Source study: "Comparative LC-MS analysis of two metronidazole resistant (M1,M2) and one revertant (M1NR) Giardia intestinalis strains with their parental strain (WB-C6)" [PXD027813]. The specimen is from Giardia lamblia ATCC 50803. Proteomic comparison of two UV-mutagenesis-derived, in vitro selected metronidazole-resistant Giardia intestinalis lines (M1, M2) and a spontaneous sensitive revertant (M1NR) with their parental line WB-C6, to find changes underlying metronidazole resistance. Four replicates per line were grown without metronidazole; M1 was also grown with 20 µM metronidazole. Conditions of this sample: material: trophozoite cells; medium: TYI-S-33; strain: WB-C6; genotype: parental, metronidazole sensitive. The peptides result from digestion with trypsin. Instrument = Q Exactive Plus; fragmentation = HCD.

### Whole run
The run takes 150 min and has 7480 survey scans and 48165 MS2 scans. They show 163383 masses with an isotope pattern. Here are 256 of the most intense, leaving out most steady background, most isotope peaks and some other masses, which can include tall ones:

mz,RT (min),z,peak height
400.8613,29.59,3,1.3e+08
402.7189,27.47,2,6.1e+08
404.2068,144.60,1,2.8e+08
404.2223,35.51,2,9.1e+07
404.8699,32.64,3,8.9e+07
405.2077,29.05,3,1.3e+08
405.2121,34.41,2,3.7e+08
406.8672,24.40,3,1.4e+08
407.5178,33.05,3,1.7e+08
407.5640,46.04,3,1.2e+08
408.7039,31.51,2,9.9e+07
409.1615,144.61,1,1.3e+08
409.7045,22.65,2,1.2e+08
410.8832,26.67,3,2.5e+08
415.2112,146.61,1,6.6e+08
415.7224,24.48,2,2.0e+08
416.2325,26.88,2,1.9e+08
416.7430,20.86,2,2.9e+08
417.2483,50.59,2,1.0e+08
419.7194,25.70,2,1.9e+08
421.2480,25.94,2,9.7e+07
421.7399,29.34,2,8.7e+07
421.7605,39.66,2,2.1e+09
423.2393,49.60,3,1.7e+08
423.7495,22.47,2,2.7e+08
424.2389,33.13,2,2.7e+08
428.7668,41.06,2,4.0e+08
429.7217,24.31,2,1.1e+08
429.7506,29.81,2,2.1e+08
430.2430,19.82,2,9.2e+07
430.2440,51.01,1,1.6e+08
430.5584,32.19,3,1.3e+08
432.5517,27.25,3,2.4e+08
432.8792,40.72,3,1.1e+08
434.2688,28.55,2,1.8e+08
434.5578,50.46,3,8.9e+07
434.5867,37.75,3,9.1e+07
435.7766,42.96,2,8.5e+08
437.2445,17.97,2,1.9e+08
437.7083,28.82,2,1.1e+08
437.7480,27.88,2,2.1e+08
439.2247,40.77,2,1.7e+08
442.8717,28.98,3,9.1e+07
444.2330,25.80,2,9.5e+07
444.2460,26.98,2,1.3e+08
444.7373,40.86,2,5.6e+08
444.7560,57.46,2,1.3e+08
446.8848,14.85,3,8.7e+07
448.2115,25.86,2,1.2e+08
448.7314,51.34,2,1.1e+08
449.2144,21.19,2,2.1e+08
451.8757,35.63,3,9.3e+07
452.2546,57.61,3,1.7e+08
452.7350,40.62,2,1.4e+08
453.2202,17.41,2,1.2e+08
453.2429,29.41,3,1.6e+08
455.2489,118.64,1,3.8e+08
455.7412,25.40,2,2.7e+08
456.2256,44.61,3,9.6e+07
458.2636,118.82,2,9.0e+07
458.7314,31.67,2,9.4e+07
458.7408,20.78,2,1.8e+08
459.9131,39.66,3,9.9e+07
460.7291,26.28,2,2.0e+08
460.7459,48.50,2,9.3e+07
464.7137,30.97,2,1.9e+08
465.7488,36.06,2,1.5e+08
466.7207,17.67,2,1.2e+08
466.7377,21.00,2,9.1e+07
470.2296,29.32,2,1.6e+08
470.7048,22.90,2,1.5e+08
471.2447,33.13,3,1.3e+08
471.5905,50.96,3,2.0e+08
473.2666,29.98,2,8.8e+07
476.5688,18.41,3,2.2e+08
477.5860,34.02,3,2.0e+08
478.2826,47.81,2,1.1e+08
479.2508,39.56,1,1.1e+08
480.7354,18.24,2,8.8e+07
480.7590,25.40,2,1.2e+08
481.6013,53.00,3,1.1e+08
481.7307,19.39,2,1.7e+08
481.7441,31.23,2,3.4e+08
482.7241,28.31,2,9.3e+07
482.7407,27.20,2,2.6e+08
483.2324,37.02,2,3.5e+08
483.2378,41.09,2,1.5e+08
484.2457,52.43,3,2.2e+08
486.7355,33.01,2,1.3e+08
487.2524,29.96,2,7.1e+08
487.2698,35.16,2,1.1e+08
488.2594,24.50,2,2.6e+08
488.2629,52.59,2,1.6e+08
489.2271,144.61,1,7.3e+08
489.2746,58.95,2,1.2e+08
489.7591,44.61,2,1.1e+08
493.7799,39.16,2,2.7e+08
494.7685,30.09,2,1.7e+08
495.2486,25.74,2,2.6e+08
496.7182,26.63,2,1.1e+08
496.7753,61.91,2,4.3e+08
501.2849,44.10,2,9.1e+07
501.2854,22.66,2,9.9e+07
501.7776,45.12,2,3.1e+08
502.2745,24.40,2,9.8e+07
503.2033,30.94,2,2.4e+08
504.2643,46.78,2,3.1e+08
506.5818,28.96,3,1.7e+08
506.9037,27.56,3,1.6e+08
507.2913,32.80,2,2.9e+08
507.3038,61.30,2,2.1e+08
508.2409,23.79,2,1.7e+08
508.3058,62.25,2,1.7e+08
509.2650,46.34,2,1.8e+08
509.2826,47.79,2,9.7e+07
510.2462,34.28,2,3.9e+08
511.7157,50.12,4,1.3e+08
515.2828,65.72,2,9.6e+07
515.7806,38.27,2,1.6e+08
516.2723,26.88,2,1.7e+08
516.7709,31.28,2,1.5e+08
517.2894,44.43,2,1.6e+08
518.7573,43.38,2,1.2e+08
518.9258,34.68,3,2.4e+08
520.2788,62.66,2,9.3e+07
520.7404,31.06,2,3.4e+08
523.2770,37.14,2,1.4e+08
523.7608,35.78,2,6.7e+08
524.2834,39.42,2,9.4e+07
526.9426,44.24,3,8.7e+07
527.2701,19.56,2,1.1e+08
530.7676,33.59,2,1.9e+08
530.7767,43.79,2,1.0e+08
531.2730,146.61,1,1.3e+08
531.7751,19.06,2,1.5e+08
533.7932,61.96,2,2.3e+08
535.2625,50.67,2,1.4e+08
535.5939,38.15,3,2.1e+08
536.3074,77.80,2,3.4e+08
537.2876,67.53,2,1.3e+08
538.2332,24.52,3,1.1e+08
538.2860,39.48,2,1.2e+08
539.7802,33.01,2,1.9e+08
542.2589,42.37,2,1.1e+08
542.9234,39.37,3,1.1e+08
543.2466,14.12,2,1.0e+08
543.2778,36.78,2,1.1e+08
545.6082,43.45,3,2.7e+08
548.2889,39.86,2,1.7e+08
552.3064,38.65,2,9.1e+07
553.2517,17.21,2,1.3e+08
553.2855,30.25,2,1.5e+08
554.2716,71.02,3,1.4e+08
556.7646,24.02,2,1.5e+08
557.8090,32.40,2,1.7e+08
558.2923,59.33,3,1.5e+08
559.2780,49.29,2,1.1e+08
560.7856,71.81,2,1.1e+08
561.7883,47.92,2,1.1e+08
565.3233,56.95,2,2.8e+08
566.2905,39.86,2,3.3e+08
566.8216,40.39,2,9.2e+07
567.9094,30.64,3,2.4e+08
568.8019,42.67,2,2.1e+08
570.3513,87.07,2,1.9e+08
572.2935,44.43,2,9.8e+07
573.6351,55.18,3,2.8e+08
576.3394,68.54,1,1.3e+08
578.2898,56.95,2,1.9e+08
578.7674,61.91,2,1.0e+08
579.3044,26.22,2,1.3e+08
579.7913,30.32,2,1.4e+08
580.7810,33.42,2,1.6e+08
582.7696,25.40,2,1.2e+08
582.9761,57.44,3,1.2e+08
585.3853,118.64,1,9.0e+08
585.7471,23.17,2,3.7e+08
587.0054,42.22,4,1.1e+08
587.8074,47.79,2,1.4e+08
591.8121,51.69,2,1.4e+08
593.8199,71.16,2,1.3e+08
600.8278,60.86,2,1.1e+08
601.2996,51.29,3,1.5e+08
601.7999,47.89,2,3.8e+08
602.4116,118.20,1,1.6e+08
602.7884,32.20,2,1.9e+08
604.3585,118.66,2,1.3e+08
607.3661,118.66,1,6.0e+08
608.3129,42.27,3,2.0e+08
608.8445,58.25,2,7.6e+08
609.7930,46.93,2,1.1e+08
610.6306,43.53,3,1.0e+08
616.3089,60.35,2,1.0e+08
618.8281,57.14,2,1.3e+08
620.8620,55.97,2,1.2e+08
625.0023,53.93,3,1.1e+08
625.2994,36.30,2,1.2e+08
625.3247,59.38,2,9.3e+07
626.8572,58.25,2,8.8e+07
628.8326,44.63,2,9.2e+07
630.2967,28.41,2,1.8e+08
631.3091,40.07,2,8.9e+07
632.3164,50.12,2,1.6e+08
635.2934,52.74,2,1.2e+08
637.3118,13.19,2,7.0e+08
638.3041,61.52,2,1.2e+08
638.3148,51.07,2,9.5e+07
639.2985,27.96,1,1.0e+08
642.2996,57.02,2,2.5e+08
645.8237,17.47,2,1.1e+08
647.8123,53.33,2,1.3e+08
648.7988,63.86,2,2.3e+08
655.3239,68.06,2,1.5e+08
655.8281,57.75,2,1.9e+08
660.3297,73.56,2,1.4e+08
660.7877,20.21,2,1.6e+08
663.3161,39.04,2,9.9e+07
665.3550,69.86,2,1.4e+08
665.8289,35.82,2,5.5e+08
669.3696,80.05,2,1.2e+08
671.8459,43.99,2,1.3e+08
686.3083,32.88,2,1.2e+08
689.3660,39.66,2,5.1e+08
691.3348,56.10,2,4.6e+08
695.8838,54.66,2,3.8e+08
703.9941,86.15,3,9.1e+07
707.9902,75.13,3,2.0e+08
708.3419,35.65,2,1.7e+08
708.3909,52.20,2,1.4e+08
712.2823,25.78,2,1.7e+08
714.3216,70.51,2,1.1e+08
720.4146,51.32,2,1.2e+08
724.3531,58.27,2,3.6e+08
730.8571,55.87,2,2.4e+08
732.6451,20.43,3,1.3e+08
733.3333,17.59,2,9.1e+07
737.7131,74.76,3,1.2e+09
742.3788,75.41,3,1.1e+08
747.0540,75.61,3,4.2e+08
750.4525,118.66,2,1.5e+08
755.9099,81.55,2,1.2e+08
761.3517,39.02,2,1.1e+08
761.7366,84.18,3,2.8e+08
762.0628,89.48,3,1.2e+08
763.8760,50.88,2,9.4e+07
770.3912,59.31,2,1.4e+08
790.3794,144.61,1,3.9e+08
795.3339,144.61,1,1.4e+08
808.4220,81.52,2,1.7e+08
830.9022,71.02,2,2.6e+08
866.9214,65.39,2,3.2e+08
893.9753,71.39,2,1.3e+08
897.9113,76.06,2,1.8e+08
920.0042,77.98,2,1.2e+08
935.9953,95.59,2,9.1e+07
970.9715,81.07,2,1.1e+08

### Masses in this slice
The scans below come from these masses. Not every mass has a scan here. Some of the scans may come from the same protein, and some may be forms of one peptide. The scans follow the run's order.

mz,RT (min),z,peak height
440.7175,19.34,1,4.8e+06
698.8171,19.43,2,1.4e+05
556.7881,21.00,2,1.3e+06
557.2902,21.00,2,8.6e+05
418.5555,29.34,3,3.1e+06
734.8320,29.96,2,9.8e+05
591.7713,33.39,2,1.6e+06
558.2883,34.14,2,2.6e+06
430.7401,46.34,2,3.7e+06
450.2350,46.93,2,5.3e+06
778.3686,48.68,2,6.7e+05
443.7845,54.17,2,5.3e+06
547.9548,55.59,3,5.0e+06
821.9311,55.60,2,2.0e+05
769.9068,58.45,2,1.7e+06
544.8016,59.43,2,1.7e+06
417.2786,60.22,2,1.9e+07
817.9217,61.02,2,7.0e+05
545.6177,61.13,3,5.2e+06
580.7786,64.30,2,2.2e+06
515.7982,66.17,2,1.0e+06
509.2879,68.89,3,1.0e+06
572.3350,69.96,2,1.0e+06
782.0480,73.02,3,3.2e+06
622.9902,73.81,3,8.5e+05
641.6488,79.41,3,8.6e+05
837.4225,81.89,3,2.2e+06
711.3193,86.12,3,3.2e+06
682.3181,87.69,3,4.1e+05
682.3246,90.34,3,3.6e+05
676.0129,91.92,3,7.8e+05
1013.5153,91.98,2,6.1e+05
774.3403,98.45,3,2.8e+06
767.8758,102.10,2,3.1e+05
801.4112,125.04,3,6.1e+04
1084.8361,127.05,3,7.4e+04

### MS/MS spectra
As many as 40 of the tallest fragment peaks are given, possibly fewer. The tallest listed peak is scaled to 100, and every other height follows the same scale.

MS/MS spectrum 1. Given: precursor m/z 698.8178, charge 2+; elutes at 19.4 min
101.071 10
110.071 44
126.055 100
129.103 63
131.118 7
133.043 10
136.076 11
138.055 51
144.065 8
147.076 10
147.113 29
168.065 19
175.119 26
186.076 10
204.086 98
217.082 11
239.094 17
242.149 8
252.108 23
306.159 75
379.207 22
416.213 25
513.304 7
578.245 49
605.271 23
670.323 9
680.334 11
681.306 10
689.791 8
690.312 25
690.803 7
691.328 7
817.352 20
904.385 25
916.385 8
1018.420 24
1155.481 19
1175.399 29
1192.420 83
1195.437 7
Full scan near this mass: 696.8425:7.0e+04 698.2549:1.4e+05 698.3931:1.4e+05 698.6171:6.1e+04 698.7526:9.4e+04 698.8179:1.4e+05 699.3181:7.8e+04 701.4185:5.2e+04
Candidates:
1. LQHNSPDSPDMR, high, 99%
Ions assigned: 175.12: y1, 306.16: y2, 605.27: y5, 817.35: y7, 904.39: y8, 1018.42: y9, 1155.48: y10, 578.25: y10²⁺, 242.15: b2, 379.21: b3, 690.31: parent-NH3²⁺, 101.07: Q immonium, 110.07: H immonium

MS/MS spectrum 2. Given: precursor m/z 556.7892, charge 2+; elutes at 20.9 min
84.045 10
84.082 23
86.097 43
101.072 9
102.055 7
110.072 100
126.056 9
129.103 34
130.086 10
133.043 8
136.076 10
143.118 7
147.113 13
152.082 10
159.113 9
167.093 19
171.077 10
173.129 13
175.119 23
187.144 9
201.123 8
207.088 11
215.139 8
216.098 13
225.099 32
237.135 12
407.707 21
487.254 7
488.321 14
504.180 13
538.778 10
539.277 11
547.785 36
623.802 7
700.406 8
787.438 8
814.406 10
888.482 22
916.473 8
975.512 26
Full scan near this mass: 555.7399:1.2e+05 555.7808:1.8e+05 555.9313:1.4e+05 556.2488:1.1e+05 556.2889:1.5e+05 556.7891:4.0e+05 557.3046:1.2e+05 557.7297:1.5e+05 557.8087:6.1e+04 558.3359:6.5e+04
Candidates:
1. HSTSPDVLTR, high, 99%
Ions assigned: 175.12: y1, 488.32: y4, 700.41: y6, 787.44: y7, 888.48: y8, 975.51: y9, 225.10: b2, 207.09: b2-H2O, 547.79: parent-H2O²⁺, 187.14: internal LT-CO, 215.14: internal LT, 86.10: L/I immonium, 110.07: H immonium

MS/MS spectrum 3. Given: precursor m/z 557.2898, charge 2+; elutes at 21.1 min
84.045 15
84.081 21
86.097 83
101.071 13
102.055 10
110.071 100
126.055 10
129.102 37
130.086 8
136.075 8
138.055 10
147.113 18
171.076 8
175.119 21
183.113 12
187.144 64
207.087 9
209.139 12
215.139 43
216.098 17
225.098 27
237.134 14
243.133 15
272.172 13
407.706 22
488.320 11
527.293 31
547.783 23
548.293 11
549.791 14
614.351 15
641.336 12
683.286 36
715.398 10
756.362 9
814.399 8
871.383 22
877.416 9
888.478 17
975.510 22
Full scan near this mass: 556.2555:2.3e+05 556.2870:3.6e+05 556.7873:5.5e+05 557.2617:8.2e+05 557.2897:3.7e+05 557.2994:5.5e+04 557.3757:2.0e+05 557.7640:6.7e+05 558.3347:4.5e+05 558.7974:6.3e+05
Candidates:
1. HSTSPDVLTR as its M+1 isotope, medium, 70%
2. anything else, very low, 30%
Ions assigned: 175.12: y1, 488.32: y4, 888.48: y8, 975.51: y9, 225.10: b2, 207.09: b2-H2O, 547.78: parent-H2O²⁺, 86.10: L/I immonium, 110.07: H immonium

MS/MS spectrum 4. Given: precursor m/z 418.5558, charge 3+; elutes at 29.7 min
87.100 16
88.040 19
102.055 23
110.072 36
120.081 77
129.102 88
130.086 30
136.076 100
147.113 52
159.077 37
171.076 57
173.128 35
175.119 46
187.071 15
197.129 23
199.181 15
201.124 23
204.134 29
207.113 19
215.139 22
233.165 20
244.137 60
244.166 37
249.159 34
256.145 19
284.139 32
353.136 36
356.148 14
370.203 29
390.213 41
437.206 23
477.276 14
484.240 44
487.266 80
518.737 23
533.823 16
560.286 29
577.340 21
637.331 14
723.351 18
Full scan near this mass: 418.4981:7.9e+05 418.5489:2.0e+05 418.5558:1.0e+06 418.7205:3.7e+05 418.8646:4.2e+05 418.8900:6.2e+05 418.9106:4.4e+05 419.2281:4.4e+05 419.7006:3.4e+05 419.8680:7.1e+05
Candidates: none found

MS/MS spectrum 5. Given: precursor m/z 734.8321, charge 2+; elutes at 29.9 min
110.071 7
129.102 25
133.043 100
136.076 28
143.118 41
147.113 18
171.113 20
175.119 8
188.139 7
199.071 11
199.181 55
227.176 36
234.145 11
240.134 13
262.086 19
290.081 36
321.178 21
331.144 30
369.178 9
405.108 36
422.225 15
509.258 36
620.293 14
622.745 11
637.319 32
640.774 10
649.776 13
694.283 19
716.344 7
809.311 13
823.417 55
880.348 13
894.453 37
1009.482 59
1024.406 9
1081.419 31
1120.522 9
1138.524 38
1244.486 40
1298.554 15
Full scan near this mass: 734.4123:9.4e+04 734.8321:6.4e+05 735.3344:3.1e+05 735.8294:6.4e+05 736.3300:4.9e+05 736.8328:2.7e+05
Candidates:
1. GLC[Carbamidomethyl]EDASVQSTSSK, high, 99%
Ions assigned: 147.11: y1, 234.15: y2, 321.18: y3, 422.23: y4, 509.26: y5, 637.32: y6, 823.42: y8, 894.45: y9, 1009.48: y10, 1138.52: y11, 1298.55: y12, 649.78: y12²⁺, 171.11: b2, 331.14: b3, 129.10: y1-H2O, 620.29: y6-NH3, 1120.52: y11-H2O, 640.77: y12-H2O²⁺, 143.12: a2, 262.09: internal C[Carbamidomethyl]E-CO, 290.08: internal C[Carbamidomethyl]E, 405.11: internal C[Carbamidomethyl]ED, 133.04: C(cam) immonium

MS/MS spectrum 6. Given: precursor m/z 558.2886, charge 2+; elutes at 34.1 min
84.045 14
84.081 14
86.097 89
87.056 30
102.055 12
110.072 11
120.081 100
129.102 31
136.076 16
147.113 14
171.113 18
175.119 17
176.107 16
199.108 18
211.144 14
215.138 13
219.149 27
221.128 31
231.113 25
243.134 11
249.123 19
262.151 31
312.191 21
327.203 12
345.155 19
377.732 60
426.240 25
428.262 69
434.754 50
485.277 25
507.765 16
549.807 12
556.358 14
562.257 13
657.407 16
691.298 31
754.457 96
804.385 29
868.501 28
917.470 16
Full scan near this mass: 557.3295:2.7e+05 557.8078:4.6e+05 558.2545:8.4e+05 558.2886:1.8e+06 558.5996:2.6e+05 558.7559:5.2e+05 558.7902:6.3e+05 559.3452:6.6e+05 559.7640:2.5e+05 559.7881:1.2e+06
Candidates:
1. TPLIENADSR, high, 99%
Ions assigned: 175.12: y1, 262.15: y2, 562.26: y5, 691.30: y6, 804.39: y7, 917.47: y8, 507.77: y9²⁺, 199.11: b2, 312.19: b3, 171.11: a2, 84.05: E-H2O immonium, 86.10: L/I immonium, 87.06: N immonium, 102.06: E immonium

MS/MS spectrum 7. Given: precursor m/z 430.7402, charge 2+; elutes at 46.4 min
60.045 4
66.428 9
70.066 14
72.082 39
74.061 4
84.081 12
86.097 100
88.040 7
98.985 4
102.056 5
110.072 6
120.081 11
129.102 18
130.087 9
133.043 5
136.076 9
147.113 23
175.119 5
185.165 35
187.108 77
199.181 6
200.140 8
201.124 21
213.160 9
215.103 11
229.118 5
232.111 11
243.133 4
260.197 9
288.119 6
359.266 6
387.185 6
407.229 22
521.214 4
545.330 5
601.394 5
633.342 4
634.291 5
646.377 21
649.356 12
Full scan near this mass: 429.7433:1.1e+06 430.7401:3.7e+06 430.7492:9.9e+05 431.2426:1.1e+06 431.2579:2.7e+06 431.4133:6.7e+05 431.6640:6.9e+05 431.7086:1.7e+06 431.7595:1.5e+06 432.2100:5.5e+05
Candidates:
1. DVTADVLK, high, 99%
Ions assigned: 147.11: y1, 260.20: y2, 359.27: y3, 545.33: y5, 646.38: y6, 215.10: b2, 387.19: b4, 129.10: y1-H2O, 130.09: y1-NH3, 88.04: a1, 187.11: a2, 185.17: internal VL-CO, 201.12: internal VT, 213.16: internal VL, 288.12: internal TAD, 72.08: V immonium, 74.06: T immonium, 84.08: K-NH3 immonium, 86.10: L/I immonium

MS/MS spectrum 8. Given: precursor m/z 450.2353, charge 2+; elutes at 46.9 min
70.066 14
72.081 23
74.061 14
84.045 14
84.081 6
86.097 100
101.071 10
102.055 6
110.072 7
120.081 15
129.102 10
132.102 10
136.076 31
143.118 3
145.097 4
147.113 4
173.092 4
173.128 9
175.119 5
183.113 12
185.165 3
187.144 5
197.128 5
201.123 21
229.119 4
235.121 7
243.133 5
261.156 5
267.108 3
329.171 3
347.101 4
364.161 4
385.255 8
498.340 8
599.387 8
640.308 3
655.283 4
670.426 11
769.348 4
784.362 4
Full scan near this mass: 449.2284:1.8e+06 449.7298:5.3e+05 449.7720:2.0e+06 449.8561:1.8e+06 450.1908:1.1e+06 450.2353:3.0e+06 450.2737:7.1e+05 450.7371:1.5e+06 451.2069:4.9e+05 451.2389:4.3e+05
Candidates: unknown

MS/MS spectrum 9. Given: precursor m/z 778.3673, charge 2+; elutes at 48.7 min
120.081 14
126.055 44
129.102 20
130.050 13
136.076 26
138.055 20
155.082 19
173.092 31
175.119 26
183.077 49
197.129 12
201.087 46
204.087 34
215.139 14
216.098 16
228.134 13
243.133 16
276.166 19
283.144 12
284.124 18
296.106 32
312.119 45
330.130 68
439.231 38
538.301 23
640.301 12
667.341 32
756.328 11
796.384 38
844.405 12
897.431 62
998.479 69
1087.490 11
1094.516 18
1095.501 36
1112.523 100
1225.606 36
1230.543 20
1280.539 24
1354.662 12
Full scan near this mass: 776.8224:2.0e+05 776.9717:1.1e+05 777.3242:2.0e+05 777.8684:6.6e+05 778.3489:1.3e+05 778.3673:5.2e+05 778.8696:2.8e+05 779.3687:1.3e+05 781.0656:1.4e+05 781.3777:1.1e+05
Candidates:
1. EAELNTTEEVYTR as its M+1 isotope, high, 99%
Ions assigned: 175.12: y1, 276.17: y2, 439.23: y3, 538.30: y4, 667.34: y5, 796.38: y6, 897.43: y7, 998.48: y8, 1112.52: y9, 1225.61: y10, 201.09: b2, 330.13: b3, 1094.52: y9-H2O, 1095.50: y9-NH3, 183.08: b2-H2O, 312.12: b3-H2O, 173.09: a2, 215.14: internal EL-CO, 216.10: internal NT, 228.13: internal LN, 243.13: internal EL, 136.08: Y immonium

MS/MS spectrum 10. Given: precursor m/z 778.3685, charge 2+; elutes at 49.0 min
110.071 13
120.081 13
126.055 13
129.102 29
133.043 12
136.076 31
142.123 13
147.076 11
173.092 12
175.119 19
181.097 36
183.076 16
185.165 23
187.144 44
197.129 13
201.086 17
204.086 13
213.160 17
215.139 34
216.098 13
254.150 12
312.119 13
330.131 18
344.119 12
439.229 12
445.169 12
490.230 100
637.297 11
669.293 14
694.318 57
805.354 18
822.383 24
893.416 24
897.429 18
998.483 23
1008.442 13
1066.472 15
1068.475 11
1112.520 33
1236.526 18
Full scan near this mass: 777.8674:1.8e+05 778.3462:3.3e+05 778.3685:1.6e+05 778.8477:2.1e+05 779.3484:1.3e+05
Candidates:
1. EAELNTTEEVYTR as its M+1 isotope, high, 99%
Ions assigned: 175.12: y1, 439.23: y3, 897.43: y7, 998.48: y8, 1112.52: y9, 201.09: b2, 330.13: b3, 183.08: b2-H2O, 312.12: b3-H2O, 173.09: a2, 136.08: Y immonium

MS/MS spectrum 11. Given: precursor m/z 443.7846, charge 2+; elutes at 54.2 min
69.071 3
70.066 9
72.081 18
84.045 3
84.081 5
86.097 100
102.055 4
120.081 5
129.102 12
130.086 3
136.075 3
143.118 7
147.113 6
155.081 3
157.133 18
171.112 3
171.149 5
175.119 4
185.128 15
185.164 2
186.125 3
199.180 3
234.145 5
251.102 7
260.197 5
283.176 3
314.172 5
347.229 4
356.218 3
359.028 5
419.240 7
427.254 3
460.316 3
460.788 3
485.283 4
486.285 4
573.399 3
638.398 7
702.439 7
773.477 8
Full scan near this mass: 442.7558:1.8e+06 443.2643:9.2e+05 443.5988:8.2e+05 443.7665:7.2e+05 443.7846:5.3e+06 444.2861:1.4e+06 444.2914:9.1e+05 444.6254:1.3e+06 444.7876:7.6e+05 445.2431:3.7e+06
Candidates:
1. IAEILLSK, high, 99%
Ions assigned: 147.11: y1, 234.15: y2, 347.23: y3, 460.32: y4, 573.40: y5, 702.44: y6, 773.48: y7, 185.13: b2, 314.17: b3, 427.25: b4, 129.10: y1-H2O, 130.09: y1-NH3, 157.13: a2, 356.22: internal EIL, 84.05: E-H2O immonium, 84.08: K-NH3 immonium, 86.10: L/I immonium, 102.06: E immonium

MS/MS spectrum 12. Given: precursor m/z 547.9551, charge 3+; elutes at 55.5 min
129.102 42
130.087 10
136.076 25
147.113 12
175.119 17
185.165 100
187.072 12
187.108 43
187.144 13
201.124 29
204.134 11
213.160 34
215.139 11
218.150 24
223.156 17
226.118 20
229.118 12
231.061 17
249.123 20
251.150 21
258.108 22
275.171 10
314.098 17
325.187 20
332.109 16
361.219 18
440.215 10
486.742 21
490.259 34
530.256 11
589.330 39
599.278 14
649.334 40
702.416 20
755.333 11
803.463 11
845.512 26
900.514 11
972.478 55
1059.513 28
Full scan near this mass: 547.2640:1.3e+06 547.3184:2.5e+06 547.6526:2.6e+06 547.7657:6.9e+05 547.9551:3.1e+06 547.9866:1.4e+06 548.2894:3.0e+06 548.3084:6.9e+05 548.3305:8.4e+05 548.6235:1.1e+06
Candidates:
1. IVEGALSPLYHEDAK, fairly high, 90%
Ions assigned: 147.11: y1, 218.15: y2, 599.28: y5, 972.48: y8, 486.74: y8²⁺, 1059.51: y9, 530.26: y9²⁺, 213.16: b2, 129.10: y1-H2O, 130.09: y1-NH3, 201.12: y2-NH3, 185.17: a2, 258.11: internal EGA, 755.33: internal PLYHED, 136.08: Y immonium

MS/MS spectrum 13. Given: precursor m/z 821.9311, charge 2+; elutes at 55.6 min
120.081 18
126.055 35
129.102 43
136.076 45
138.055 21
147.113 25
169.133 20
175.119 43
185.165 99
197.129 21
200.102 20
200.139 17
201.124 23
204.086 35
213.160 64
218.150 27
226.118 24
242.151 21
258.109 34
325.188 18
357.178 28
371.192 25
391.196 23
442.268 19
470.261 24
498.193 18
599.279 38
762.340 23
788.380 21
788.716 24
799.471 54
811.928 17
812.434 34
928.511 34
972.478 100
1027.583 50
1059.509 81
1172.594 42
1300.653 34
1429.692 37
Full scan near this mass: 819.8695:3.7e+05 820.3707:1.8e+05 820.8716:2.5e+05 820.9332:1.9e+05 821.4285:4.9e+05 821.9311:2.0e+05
Candidates:
1. IVEGALSPLYHEDAK as its M+1 isotope, high, 99%
Ions assigned: 147.11: y1, 218.15: y2, 599.28: y5, 762.34: y6, 972.48: y8, 1059.51: y9, 1172.59: y10, 1300.65: y12, 1429.69: y13, 213.16: b2, 470.26: b5, 129.10: y1-H2O, 200.14: y2-H2O, 201.12: y2-NH3, 185.17: a2, 442.27: a5, 242.15: internal GAL, 258.11: internal EGA, 357.18: internal VEGA, 371.19: internal EGAL, 136.08: Y immonium

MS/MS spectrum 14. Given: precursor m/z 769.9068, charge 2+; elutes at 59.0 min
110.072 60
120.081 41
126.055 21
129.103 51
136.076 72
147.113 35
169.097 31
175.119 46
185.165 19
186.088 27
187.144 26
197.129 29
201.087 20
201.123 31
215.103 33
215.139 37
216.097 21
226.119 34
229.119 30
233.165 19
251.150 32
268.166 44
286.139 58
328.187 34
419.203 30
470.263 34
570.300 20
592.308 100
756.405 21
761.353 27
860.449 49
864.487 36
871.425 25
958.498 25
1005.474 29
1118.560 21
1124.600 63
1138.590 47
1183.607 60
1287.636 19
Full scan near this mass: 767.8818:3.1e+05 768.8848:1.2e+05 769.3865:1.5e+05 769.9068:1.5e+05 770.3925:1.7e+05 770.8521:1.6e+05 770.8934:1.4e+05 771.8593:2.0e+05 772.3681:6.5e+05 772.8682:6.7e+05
Candidates:
1. LTAEPYPSPLPPEK, fairly high, 90%
Ions assigned: 147.11: y1, 470.26: y4, 864.49: y8, 1124.60: y10, 215.14: b2, 129.10: y1-H2O, 197.13: b2-H2O, 268.17: b3-H2O, 187.14: a2, 136.08: Y immonium

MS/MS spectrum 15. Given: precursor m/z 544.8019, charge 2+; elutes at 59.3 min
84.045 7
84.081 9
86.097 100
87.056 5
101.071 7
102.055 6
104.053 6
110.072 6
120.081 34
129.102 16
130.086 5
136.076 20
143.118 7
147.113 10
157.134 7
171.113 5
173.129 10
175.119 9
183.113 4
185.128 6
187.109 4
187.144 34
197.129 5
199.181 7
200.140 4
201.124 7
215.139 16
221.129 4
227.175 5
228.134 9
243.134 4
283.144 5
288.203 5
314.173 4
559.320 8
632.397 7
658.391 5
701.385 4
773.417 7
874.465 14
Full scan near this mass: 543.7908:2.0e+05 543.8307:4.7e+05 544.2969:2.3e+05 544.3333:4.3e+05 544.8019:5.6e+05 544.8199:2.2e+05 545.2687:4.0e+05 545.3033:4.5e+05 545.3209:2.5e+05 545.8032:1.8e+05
Candidates:
1. TLTDVAAEIR, high, 99%
Ions assigned: 175.12: y1, 288.20: y2, 559.32: y5, 658.39: y6, 773.42: y7, 874.47: y8, 215.14: b2, 197.13: b2-H2O, 187.14: a2, 143.12: internal VA-CO, 171.11: internal VA, 243.13: internal EI, 314.17: internal AEI, 84.05: E-H2O immonium, 86.10: L/I immonium, 102.06: E immonium

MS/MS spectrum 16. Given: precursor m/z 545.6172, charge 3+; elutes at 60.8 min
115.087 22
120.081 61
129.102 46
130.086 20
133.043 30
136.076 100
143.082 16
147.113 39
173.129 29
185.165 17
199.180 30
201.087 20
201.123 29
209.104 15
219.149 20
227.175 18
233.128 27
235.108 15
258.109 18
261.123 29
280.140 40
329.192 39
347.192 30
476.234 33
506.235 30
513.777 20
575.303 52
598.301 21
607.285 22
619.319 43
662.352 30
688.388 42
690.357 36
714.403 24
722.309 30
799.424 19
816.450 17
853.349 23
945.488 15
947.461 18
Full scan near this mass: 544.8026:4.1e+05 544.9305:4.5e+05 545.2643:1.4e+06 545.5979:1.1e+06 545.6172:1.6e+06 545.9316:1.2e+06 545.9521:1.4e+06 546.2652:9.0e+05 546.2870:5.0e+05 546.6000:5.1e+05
Candidates:
1. AHAPELAEQLVEAEK, high, 99%
Ions assigned: 147.11: y1, 347.19: y3, 476.23: y4, 575.30: y5, 688.39: y6, 816.45: y7, 945.49: y8, 209.10: b2, 280.14: b3, 506.24: b5, 619.32: b6, 690.36: b7, 947.46: b9, 129.10: y1-H2O, 130.09: y1-NH3, 799.42: y7-NH3
Probable second peptide in the scan: LLQSNGAVMDYDGPR (3+), giving 227.18: b2, 329.19: y3, 607.29: y5, 722.31: y6, 853.35: y7

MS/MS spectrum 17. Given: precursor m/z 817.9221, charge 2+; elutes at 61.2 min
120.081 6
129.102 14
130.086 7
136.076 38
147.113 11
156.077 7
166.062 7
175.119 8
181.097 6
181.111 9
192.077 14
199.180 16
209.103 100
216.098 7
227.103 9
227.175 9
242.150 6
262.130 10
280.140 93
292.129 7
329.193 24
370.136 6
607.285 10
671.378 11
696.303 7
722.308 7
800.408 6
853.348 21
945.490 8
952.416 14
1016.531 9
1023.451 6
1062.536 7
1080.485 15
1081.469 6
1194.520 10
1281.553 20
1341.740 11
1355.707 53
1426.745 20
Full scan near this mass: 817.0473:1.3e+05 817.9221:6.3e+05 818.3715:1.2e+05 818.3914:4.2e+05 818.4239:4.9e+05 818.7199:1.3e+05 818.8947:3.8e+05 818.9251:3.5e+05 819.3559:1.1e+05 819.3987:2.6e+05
The same neutral mass as scan 16, at another charge and at about the same time. Shared peaks include scan 16's b2, b3, y1 and y8.
Candidates:
1. AHAPELAEQLVEAEK, fairly high, 90%
Ions assigned: 147.11: y1, 945.49: y8, 1016.53: y9, 1355.71: y12, 1426.75: y13, 209.10: b2, 280.14: b3, 129.10: y1-H2O, 130.09: y1-NH3, 262.13: b3-H2O, 181.11: a2, 227.10: internal PE, 242.15: internal QL

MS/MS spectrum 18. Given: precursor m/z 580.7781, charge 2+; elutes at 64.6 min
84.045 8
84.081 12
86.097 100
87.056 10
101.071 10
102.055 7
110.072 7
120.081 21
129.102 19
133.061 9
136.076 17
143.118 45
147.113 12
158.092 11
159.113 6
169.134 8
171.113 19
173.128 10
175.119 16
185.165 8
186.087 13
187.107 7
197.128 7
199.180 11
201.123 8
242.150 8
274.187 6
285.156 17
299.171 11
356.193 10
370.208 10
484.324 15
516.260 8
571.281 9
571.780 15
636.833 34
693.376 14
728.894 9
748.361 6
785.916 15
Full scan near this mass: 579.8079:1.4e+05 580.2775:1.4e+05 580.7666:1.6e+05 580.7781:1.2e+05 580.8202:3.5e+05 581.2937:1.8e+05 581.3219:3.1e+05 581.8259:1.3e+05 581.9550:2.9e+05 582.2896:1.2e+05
Candidates:
1. C[Carbamidomethyl]GGLVSEFYK as its M+1 isotope, very low, 35%
2. anything else, medium, 65%
Ions assigned: 147.11: y1, 129.10: y1-H2O, 571.28: parent-H2O²⁺, 84.05: E-H2O immonium, 84.08: K-NH3 immonium, 86.10: L/I immonium, 102.06: E immonium, 120.08: F immonium, 136.08: Y immonium, 571.78: parent-H2O²⁺+i

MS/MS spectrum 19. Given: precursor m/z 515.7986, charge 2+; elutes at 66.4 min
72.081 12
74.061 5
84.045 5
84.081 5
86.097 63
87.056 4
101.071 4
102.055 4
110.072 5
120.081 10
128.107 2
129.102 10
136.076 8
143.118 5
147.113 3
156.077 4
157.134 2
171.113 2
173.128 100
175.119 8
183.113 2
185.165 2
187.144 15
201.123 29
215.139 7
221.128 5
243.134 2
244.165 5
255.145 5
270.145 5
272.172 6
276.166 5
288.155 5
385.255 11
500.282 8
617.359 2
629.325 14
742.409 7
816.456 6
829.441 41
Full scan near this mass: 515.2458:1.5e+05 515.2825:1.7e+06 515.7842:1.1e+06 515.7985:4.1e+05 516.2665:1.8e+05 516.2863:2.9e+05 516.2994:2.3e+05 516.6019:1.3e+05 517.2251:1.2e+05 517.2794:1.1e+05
Candidates:
1. TIAQLLDTR, medium, 65%
2. TIAQLIDTR, very low, 30%
Ions assigned (first sequence): 175.12: y1, 276.17: y2, 617.36: y5, 816.46: y7, 215.14: b2, 74.06: a1, 187.14: a2, 84.05: Q-NH3 immonium, 86.10: L/I immonium, 101.07: Q immonium
Probable second peptide in the scan: SISLEDLPR (2+), giving 201.12: b2, 272.17: y2, 288.16: b3, 385.26: y3, 500.28: y4, 629.33: y5, 742.41: y6, 829.44: y7

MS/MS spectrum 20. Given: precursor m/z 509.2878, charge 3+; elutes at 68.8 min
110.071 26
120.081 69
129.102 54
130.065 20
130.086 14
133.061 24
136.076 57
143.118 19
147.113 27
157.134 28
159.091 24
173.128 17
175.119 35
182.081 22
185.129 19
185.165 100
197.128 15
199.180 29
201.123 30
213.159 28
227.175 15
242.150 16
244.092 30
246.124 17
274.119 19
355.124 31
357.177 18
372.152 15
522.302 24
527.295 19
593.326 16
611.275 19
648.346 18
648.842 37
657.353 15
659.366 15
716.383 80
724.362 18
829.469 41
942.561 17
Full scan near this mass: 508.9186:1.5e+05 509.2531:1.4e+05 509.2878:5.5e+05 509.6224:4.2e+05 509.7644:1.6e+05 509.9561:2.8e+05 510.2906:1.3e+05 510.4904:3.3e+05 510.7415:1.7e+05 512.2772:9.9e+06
Candidates:
1. VLQDQLIGHFVTR, high, 99%
Ions assigned: 175.12: y1, 522.30: y4, 659.37: y5, 716.38: y6, 829.47: y7, 942.56: y8, 593.33: y10²⁺, 657.35: y11²⁺, 213.16: b2, 527.30: y9-NH3²⁺, 648.35: y11-H2O²⁺, 648.84: y11-NH3²⁺, 185.17: a2, 173.13: internal VT-CO, 199.18: internal LI-CO, 201.12: internal VT, 227.18: internal LI, 242.15: internal LQ, 244.09: internal QD, 357.18: internal LQD, 372.15: internal QDQ, 110.07: H immonium, 120.08: F immonium

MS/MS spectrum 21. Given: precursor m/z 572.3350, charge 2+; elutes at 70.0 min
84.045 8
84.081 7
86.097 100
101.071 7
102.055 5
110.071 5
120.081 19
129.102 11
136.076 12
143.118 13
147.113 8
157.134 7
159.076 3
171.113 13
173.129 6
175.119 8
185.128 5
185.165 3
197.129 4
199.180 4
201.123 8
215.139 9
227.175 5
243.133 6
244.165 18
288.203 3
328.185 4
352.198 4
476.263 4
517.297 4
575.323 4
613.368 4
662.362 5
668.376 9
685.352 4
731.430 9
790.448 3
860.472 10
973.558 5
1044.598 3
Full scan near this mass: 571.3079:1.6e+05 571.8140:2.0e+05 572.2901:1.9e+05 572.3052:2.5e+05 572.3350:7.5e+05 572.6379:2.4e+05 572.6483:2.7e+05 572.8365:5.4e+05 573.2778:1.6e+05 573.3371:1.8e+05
Candidates:
1. VAIETLLQEK, high, 99%
Ions assigned: 147.11: y1, 517.30: y4, 731.43: y6, 860.47: y7, 973.56: y8, 1044.60: y9, 171.11: b2, 129.10: y1-H2O, 143.12: a2, 157.13: internal AI-CO, 185.13: internal AI, 197.13: internal TL-H2O, 199.18: internal LL-CO, 215.14: internal TL, 227.18: internal LL, 243.13: internal IE, 84.05: E-H2O immonium, 84.08: K-NH3 immonium, 86.10: L/I immonium, 101.07: Q immonium, 102.06: E immonium

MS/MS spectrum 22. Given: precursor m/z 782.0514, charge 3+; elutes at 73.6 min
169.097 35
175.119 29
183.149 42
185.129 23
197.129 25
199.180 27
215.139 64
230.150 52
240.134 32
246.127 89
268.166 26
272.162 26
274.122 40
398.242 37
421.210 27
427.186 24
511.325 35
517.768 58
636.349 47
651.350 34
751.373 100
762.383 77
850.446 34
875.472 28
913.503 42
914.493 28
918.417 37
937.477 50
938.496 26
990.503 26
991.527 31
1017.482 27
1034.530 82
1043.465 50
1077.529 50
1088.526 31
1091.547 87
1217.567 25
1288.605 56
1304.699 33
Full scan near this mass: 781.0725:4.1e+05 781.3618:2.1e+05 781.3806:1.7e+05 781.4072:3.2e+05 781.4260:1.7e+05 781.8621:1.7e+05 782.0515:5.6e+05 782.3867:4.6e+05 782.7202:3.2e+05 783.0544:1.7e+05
Candidates:
1. ALTGQQEGEEPLGPSVDAYNLR, fairly high, 90%
Ions assigned: 175.12: y1, 636.35: y5, 751.37: y6, 850.45: y7, 937.48: y8, 1034.53: y9, 517.77: y9²⁺, 1091.55: y10, 651.35: y12²⁺, 185.13: b2, 1043.47: b10, 268.17: b3-H2O, 272.16: internal LTG

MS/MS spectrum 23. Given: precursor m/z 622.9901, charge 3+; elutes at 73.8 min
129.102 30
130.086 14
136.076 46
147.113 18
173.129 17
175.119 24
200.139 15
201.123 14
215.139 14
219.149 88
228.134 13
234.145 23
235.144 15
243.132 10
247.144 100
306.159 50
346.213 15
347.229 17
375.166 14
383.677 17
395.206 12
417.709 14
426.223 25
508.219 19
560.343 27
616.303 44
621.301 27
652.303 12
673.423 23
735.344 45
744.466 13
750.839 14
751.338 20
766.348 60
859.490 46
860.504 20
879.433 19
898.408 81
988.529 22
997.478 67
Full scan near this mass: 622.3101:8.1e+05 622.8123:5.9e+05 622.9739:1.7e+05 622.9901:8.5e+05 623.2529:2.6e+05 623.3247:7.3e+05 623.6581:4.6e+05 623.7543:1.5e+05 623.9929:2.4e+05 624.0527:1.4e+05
Candidates:
1. TGVHEQNLEDAINVLSK, high, 99%
Ions assigned: 147.11: y1, 234.15: y2, 347.23: y3, 560.34: y5, 673.42: y6, 744.47: y7, 859.49: y8, 988.53: y9, 395.21: b4, 652.30: b6, 766.35: b7, 383.68: b7²⁺, 879.43: b8, 129.10: y1-H2O, 130.09: y1-NH3, 215.14: y4-NH3²⁺, 375.17: b7-NH3²⁺
Probable second peptide in the scan: VFVYNLSDMR (2+), giving 175.12: y1, 247.14: b2, 306.16: y2, 346.21: b3, 508.22: y4, 621.30: y5, 735.34: y6, 898.41: y7, 997.48: y8

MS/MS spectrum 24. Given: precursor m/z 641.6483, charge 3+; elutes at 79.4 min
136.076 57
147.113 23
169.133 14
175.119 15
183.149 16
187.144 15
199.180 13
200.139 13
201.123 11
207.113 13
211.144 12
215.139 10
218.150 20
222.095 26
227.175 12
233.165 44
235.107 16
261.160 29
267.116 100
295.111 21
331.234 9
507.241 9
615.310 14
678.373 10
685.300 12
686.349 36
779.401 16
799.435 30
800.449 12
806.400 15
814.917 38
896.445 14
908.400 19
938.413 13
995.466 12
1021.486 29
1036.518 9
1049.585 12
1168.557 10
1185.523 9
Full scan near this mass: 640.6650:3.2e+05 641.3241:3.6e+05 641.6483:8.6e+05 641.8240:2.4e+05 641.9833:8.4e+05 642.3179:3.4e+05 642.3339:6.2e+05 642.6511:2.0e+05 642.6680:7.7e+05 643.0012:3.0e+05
Candidates:
1. MYAADQGHYEIAELLAK, fairly high, 90%
Ions assigned: 147.11: y1, 218.15: y2, 331.23: y3, 1049.59: y9, 779.40: y14²⁺, 814.92: y15²⁺, 896.45: y16²⁺, 295.11: b2, 200.14: y2-H2O, 201.12: y2-NH3, 806.40: y15-NH3²⁺, 267.12: a2, 199.18: internal LL-CO, 207.11: internal YA-CO, 227.18: internal LL, 235.11: internal YA, 136.08: Y immonium

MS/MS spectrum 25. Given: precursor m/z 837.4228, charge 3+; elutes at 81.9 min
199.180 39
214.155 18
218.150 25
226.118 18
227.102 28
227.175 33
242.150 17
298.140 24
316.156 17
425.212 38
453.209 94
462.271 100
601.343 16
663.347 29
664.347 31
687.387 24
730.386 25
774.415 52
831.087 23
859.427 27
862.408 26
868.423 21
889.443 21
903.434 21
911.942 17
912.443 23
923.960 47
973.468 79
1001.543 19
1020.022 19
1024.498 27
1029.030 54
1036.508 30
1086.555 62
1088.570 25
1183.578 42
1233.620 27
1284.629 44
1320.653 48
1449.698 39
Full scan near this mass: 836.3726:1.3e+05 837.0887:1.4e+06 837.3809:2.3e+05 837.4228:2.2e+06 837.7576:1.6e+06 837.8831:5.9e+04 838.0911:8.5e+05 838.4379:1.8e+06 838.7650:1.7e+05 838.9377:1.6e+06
Candidates: no reliable match

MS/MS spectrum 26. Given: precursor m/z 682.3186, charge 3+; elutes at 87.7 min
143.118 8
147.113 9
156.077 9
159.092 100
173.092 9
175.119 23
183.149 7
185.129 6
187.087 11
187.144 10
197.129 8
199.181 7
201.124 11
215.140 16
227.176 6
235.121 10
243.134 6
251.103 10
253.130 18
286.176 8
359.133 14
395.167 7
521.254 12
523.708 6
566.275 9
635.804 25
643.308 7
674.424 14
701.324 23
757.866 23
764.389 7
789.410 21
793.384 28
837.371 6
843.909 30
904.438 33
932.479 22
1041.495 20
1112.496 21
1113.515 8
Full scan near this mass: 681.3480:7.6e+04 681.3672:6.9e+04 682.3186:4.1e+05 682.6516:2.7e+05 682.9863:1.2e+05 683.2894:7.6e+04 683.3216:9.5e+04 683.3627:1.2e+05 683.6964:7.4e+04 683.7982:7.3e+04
Candidates:
1. DGWTALMSAAHN[Deamidated]GSEEIVR, high, 99%
Ions assigned: 175.12: y1, 789.41: y7, 904.44: y8, 1041.50: y9, 521.25: y9²⁺, 635.80: y12²⁺, 701.32: y13²⁺, 757.87: y14²⁺, 793.38: y15²⁺, 843.91: y16²⁺, 359.13: b3, 173.09: internal TA, 185.13: internal AL, 215.14: internal EI-CO, 243.13: internal EI, 286.18: internal TAL, 395.17: internal AAHN[Deamidated], 159.09: W immonium

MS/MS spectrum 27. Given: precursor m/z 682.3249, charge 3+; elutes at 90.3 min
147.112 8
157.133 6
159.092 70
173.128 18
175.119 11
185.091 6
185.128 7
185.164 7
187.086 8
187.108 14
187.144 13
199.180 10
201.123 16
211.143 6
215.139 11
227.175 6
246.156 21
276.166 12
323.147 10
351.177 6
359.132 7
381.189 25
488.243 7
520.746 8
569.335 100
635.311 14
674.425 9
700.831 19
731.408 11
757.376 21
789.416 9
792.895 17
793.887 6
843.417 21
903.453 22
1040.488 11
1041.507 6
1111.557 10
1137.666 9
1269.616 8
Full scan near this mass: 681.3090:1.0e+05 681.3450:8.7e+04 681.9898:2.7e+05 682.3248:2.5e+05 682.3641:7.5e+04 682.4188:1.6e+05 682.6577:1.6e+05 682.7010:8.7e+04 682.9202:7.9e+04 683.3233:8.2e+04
Candidates:
1. DGWTALMSAAHNGSEEIVR as its M+1 isotope, high, 99%
Ions assigned: 175.12: y1, 789.42: y7, 903.45: y8, 1111.56: y10, 1269.62: y12, 635.31: y12²⁺, 700.83: y13²⁺, 757.38: y14²⁺, 792.90: y15²⁺, 843.42: y16²⁺, 359.13: b3, 323.15: internal AHN, 159.09: W immonium

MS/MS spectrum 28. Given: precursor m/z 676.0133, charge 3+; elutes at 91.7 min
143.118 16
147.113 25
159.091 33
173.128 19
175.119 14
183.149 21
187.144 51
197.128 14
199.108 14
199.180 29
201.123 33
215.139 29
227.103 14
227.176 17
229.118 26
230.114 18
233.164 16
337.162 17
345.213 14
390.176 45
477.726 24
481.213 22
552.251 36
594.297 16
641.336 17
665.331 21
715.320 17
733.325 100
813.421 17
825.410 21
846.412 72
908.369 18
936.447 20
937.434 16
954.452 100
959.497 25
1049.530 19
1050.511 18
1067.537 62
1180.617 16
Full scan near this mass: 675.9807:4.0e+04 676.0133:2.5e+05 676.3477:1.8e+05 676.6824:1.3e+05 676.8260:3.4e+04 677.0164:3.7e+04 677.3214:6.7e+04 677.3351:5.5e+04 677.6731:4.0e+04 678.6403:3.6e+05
Candidates:
1. LPDLGSGANELIIGSAQHAY, fairly high, 90%
Ions assigned: 390.18: y3, 733.33: y7, 846.41: y8, 959.50: y9, 825.41: b9, 954.45: b10, 1067.54: b11, 1180.62: b12, 715.32: y7-H2O, 936.45: b10-H2O, 937.43: b10-NH3, 1049.53: b11-H2O, 1050.51: b11-NH3, 183.15: a2, 199.18: internal LI-CO, 201.12: internal DL-CO, 227.18: internal LI, 229.12: internal DL, 337.16: internal AQH

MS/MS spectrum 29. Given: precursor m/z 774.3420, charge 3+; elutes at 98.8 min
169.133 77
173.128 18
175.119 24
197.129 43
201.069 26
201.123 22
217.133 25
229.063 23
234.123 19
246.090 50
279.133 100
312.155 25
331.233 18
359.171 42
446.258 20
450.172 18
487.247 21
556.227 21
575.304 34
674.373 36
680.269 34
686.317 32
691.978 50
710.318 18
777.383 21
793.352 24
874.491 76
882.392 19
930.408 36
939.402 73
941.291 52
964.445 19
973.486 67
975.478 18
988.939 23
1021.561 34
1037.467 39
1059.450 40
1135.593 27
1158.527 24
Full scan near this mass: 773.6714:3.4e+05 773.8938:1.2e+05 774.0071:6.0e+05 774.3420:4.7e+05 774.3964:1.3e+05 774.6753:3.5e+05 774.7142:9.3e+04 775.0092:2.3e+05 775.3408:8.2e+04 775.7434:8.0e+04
Candidates:
1. NVSEEEDVNSVFEDNPVGGER, very low, 35%
2. anything else, medium, 65%
Ions assigned: 175.12: y1, 710.32: y13²⁺

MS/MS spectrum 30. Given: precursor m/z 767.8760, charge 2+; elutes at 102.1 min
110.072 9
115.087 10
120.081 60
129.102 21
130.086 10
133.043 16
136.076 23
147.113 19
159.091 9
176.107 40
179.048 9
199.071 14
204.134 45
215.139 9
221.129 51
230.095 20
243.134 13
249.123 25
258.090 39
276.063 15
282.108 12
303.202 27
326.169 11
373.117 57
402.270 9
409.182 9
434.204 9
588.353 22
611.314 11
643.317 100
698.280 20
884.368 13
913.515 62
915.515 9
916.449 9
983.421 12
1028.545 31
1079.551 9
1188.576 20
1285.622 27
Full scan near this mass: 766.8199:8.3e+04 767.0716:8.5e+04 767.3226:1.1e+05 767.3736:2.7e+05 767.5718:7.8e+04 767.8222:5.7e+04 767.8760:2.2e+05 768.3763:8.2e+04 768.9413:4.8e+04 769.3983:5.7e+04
Candidates:
1. FTPC[Carbamidomethyl]DPLDWVVGK as its M+1 isotope, high, 99%
Ions assigned: 147.11: y1, 204.13: y2, 303.20: y3, 402.27: y4, 588.35: y5, 913.52: y8, 1028.55: y9, 1188.58: y10, 1285.62: y11, 643.32: y11²⁺, 249.12: b2, 129.10: y1-H2O, 130.09: y1-NH3, 221.13: a2, 230.10: internal PC[Carbamidomethyl]-CO, 258.09: internal PC[Carbamidomethyl], 276.06: internal C[Carbamidomethyl]D, 326.17: internal DPL, 373.12: internal PC[Carbamidomethyl]D, 698.28: internal PC[Carbamidomethyl]DPLD, 120.08: F immonium, 133.04: C(cam) immonium, 159.09: W immonium

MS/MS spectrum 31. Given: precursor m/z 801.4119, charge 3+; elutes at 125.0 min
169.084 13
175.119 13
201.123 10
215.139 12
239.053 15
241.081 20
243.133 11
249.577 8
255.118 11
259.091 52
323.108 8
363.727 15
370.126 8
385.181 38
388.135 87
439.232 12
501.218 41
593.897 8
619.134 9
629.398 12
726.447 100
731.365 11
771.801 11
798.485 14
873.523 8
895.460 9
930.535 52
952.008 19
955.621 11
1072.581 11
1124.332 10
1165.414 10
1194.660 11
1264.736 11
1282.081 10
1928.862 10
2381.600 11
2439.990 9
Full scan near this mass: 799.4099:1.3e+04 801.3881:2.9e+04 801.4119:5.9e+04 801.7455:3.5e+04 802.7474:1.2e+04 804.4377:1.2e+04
Candidates:
1. [Acetyl]-SEELINTIHETYGFPLELVR, fairly high, 90%
Ions assigned: 175.12: y1, 629.40: y5, 726.45: y6, 363.73: y6²⁺, 873.52: y7, 930.54: y8, 1194.66: y10, 1072.58: y18²⁺, 259.09: b2, 388.14: b3, 501.22: b4, 241.08: b2-H2O, 370.13: b3-H2O, 215.14: internal TI, 243.13: internal EL

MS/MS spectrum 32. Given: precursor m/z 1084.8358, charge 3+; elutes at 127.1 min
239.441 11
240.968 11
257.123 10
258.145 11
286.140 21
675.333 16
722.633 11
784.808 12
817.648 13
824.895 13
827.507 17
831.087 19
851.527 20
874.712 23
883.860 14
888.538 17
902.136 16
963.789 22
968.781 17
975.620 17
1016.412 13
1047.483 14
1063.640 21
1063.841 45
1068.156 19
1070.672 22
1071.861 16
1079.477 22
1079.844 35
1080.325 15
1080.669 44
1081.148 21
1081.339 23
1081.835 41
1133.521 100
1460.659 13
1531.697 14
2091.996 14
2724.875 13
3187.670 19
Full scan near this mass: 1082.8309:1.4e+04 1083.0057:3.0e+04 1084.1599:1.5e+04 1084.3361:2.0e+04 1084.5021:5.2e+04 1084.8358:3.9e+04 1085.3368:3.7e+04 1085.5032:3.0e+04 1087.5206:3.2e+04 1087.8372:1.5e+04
Candidates:
1. DAVASAGDDVDSILDYIAAQQPTEMGDEVQK as its M+1 isotope, low, 60%
2. anything else, low, 40%
Ions assigned: 675.33: y6, 1133.52: y10, 1460.66: y13, 1531.70: y14, 286.14: b3, 1016.41: b11, 258.15: a3

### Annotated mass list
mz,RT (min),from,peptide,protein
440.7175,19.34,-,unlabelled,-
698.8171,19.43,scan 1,LQHNSPDSPDMR,Ankyrin repeat protein 1 (A8B918)
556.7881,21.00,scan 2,HSTSPDVLTR,HEAT repeat-containing protein 1 (A8B762)
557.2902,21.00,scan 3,HSTSPDVLTR as its M+1 isotope (uncertain),"HEAT repeat-containing protein 1 (A8B762), if the peptide is right"
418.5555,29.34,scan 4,unlabelled,-
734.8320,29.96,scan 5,GLC[Carbamidomethyl]EDASVQSTSSK,Pre-mRNA-processing factor 19 (A8BH99)
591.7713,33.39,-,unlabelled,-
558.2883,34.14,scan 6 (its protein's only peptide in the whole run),TPLIENADSR,Uncharacterized protein (A8BSM8) (rests on one peptide)
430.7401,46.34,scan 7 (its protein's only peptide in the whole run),DVTADVLK,AMMECR1-domain containing protein (A8BT16) (rests on one peptide)
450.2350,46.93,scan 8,unlabelled,-
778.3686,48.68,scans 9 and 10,EAELNTTEEVYTR as its M+1 isotope,Uncharacterized protein (A8BRK1)
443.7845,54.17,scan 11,IAEILLSK,Ankyrin repeat protein 1 (A8B918)
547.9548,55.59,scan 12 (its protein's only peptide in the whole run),IVEGALSPLYHEDAK,Translation initiation factor eIF3 subunit (A8BZ35) (rests on one peptide)
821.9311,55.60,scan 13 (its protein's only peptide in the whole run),IVEGALSPLYHEDAK as its M+1 isotope,Translation initiation factor eIF3 subunit (A8BZ35) (rests on one peptide)
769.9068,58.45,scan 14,LTAEPYPSPLPPEK,HEAT repeat-containing protein 1 (A8B762)
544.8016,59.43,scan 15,TLTDVAAEIR,Uncharacterized protein (A8BRK1)
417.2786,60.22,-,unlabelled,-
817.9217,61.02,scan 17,AHAPELAEQLVEAEK,Ankyrin repeat protein 1 (A8B918)
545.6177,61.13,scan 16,AHAPELAEQLVEAEK,Ankyrin repeat protein 1 (A8B918)
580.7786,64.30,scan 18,C[Carbamidomethyl]GGLVSEFYK as its M+1 isotope (only a guess),"Ankyrin repeat protein 1 (A8B918), if the peptide is right"
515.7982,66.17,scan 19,TIAQLLDTR (I or L uncertain),HEAT repeat-containing protein 1 (A8B762)
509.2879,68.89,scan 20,VLQDQLIGHFVTR,HEAT repeat-containing protein 1 (A8B762)
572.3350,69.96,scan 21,VAIETLLQEK,Pre-mRNA-processing factor 19 (A8BH99)
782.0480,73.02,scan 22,ALTGQQEGEEPLGPSVDAYNLR,Uncharacterized protein (A8BRK1)
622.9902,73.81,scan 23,TGVHEQNLEDAINVLSK,HEAT repeat-containing protein 1 (A8B762)
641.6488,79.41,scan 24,MYAADQGHYEIAELLAK,Ankyrin repeat protein 1 (A8B918)
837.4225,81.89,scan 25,unlabelled,-
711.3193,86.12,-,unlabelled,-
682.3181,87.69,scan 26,DGWTALMSAAHN[Deamidated]GSEEIVR,Ankyrin repeat protein 1 (A8B918)
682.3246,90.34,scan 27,DGWTALMSAAHNGSEEIVR as its M+1 isotope,Ankyrin repeat protein 1 (A8B918)
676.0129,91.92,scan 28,LPDLGSGANELIIGSAQHAY,Ankyrin repeat protein 1 (A8B918)
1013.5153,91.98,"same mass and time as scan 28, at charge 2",LPDLGSGANELIIGSAQHAY,Ankyrin repeat protein 1 (A8B918)
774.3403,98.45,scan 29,NVSEEEDVNSVFEDNPVGGER (only a guess),"HEAT repeat-containing protein 1 (A8B762), if the peptide is right"
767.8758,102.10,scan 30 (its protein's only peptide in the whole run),FTPC[Carbamidomethyl]DPLDWVVGK as its M+1 isotope,AMMECR1-domain containing protein (A8BT16) (rests on one peptide)
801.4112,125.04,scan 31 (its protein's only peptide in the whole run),[Acetyl]-SEELINTIHETYGFPLELVR,Uncharacterized protein (A8BNC5) (rests on one peptide)
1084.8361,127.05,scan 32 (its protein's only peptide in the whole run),DAVASAGDDVDSILDYIAAQQPTEMGDEVQK as its M+1 isotope (uncertain),"Uncharacterized protein (A8BNC5), if the peptide is right (rests on one peptide)"

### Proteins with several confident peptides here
- Scans 1, 11, 16, 17, 24, 26, 27 and 28: 6 peptides of Ankyrin repeat protein 1 (GL50803_0014434, A8B918). These scans cover residues 43-57, 156-174, 203-210, 286-302, 351-362 and 397-416 of its 452 residues. Scan 18 may belong here too.
- Scans 2, 14, 19, 20 and 23: 5 peptides of HEAT repeat-containing protein 1 (GL50803_00103285, A8B762). These scans cover residues 770-779, 1343-1356, 1446-1458, 1482-1498 and 2179-2187 of its 2381 residues. Scans 3 and 29 may belong here too.
- Scans 5 and 21: 2 peptides of Pre-mRNA-processing factor 19 (GL50803_0027027, A8BH99). These scans cover residues 505-514 and 621-634 of its 653 residues.
- Scans 7 and 30: 2 peptides of AMMECR1-domain containing protein (GL50803_009349, A8BT16). These scans cover residues 108-120 and 163-170 of its 197 residues.
- Scans 9, 10, 15 and 22: 3 peptides of Uncharacterized protein (GL50803_0015834, A8BRK1). These scans cover residues 64-85, 97-106 and 238-250 of its 270 residues.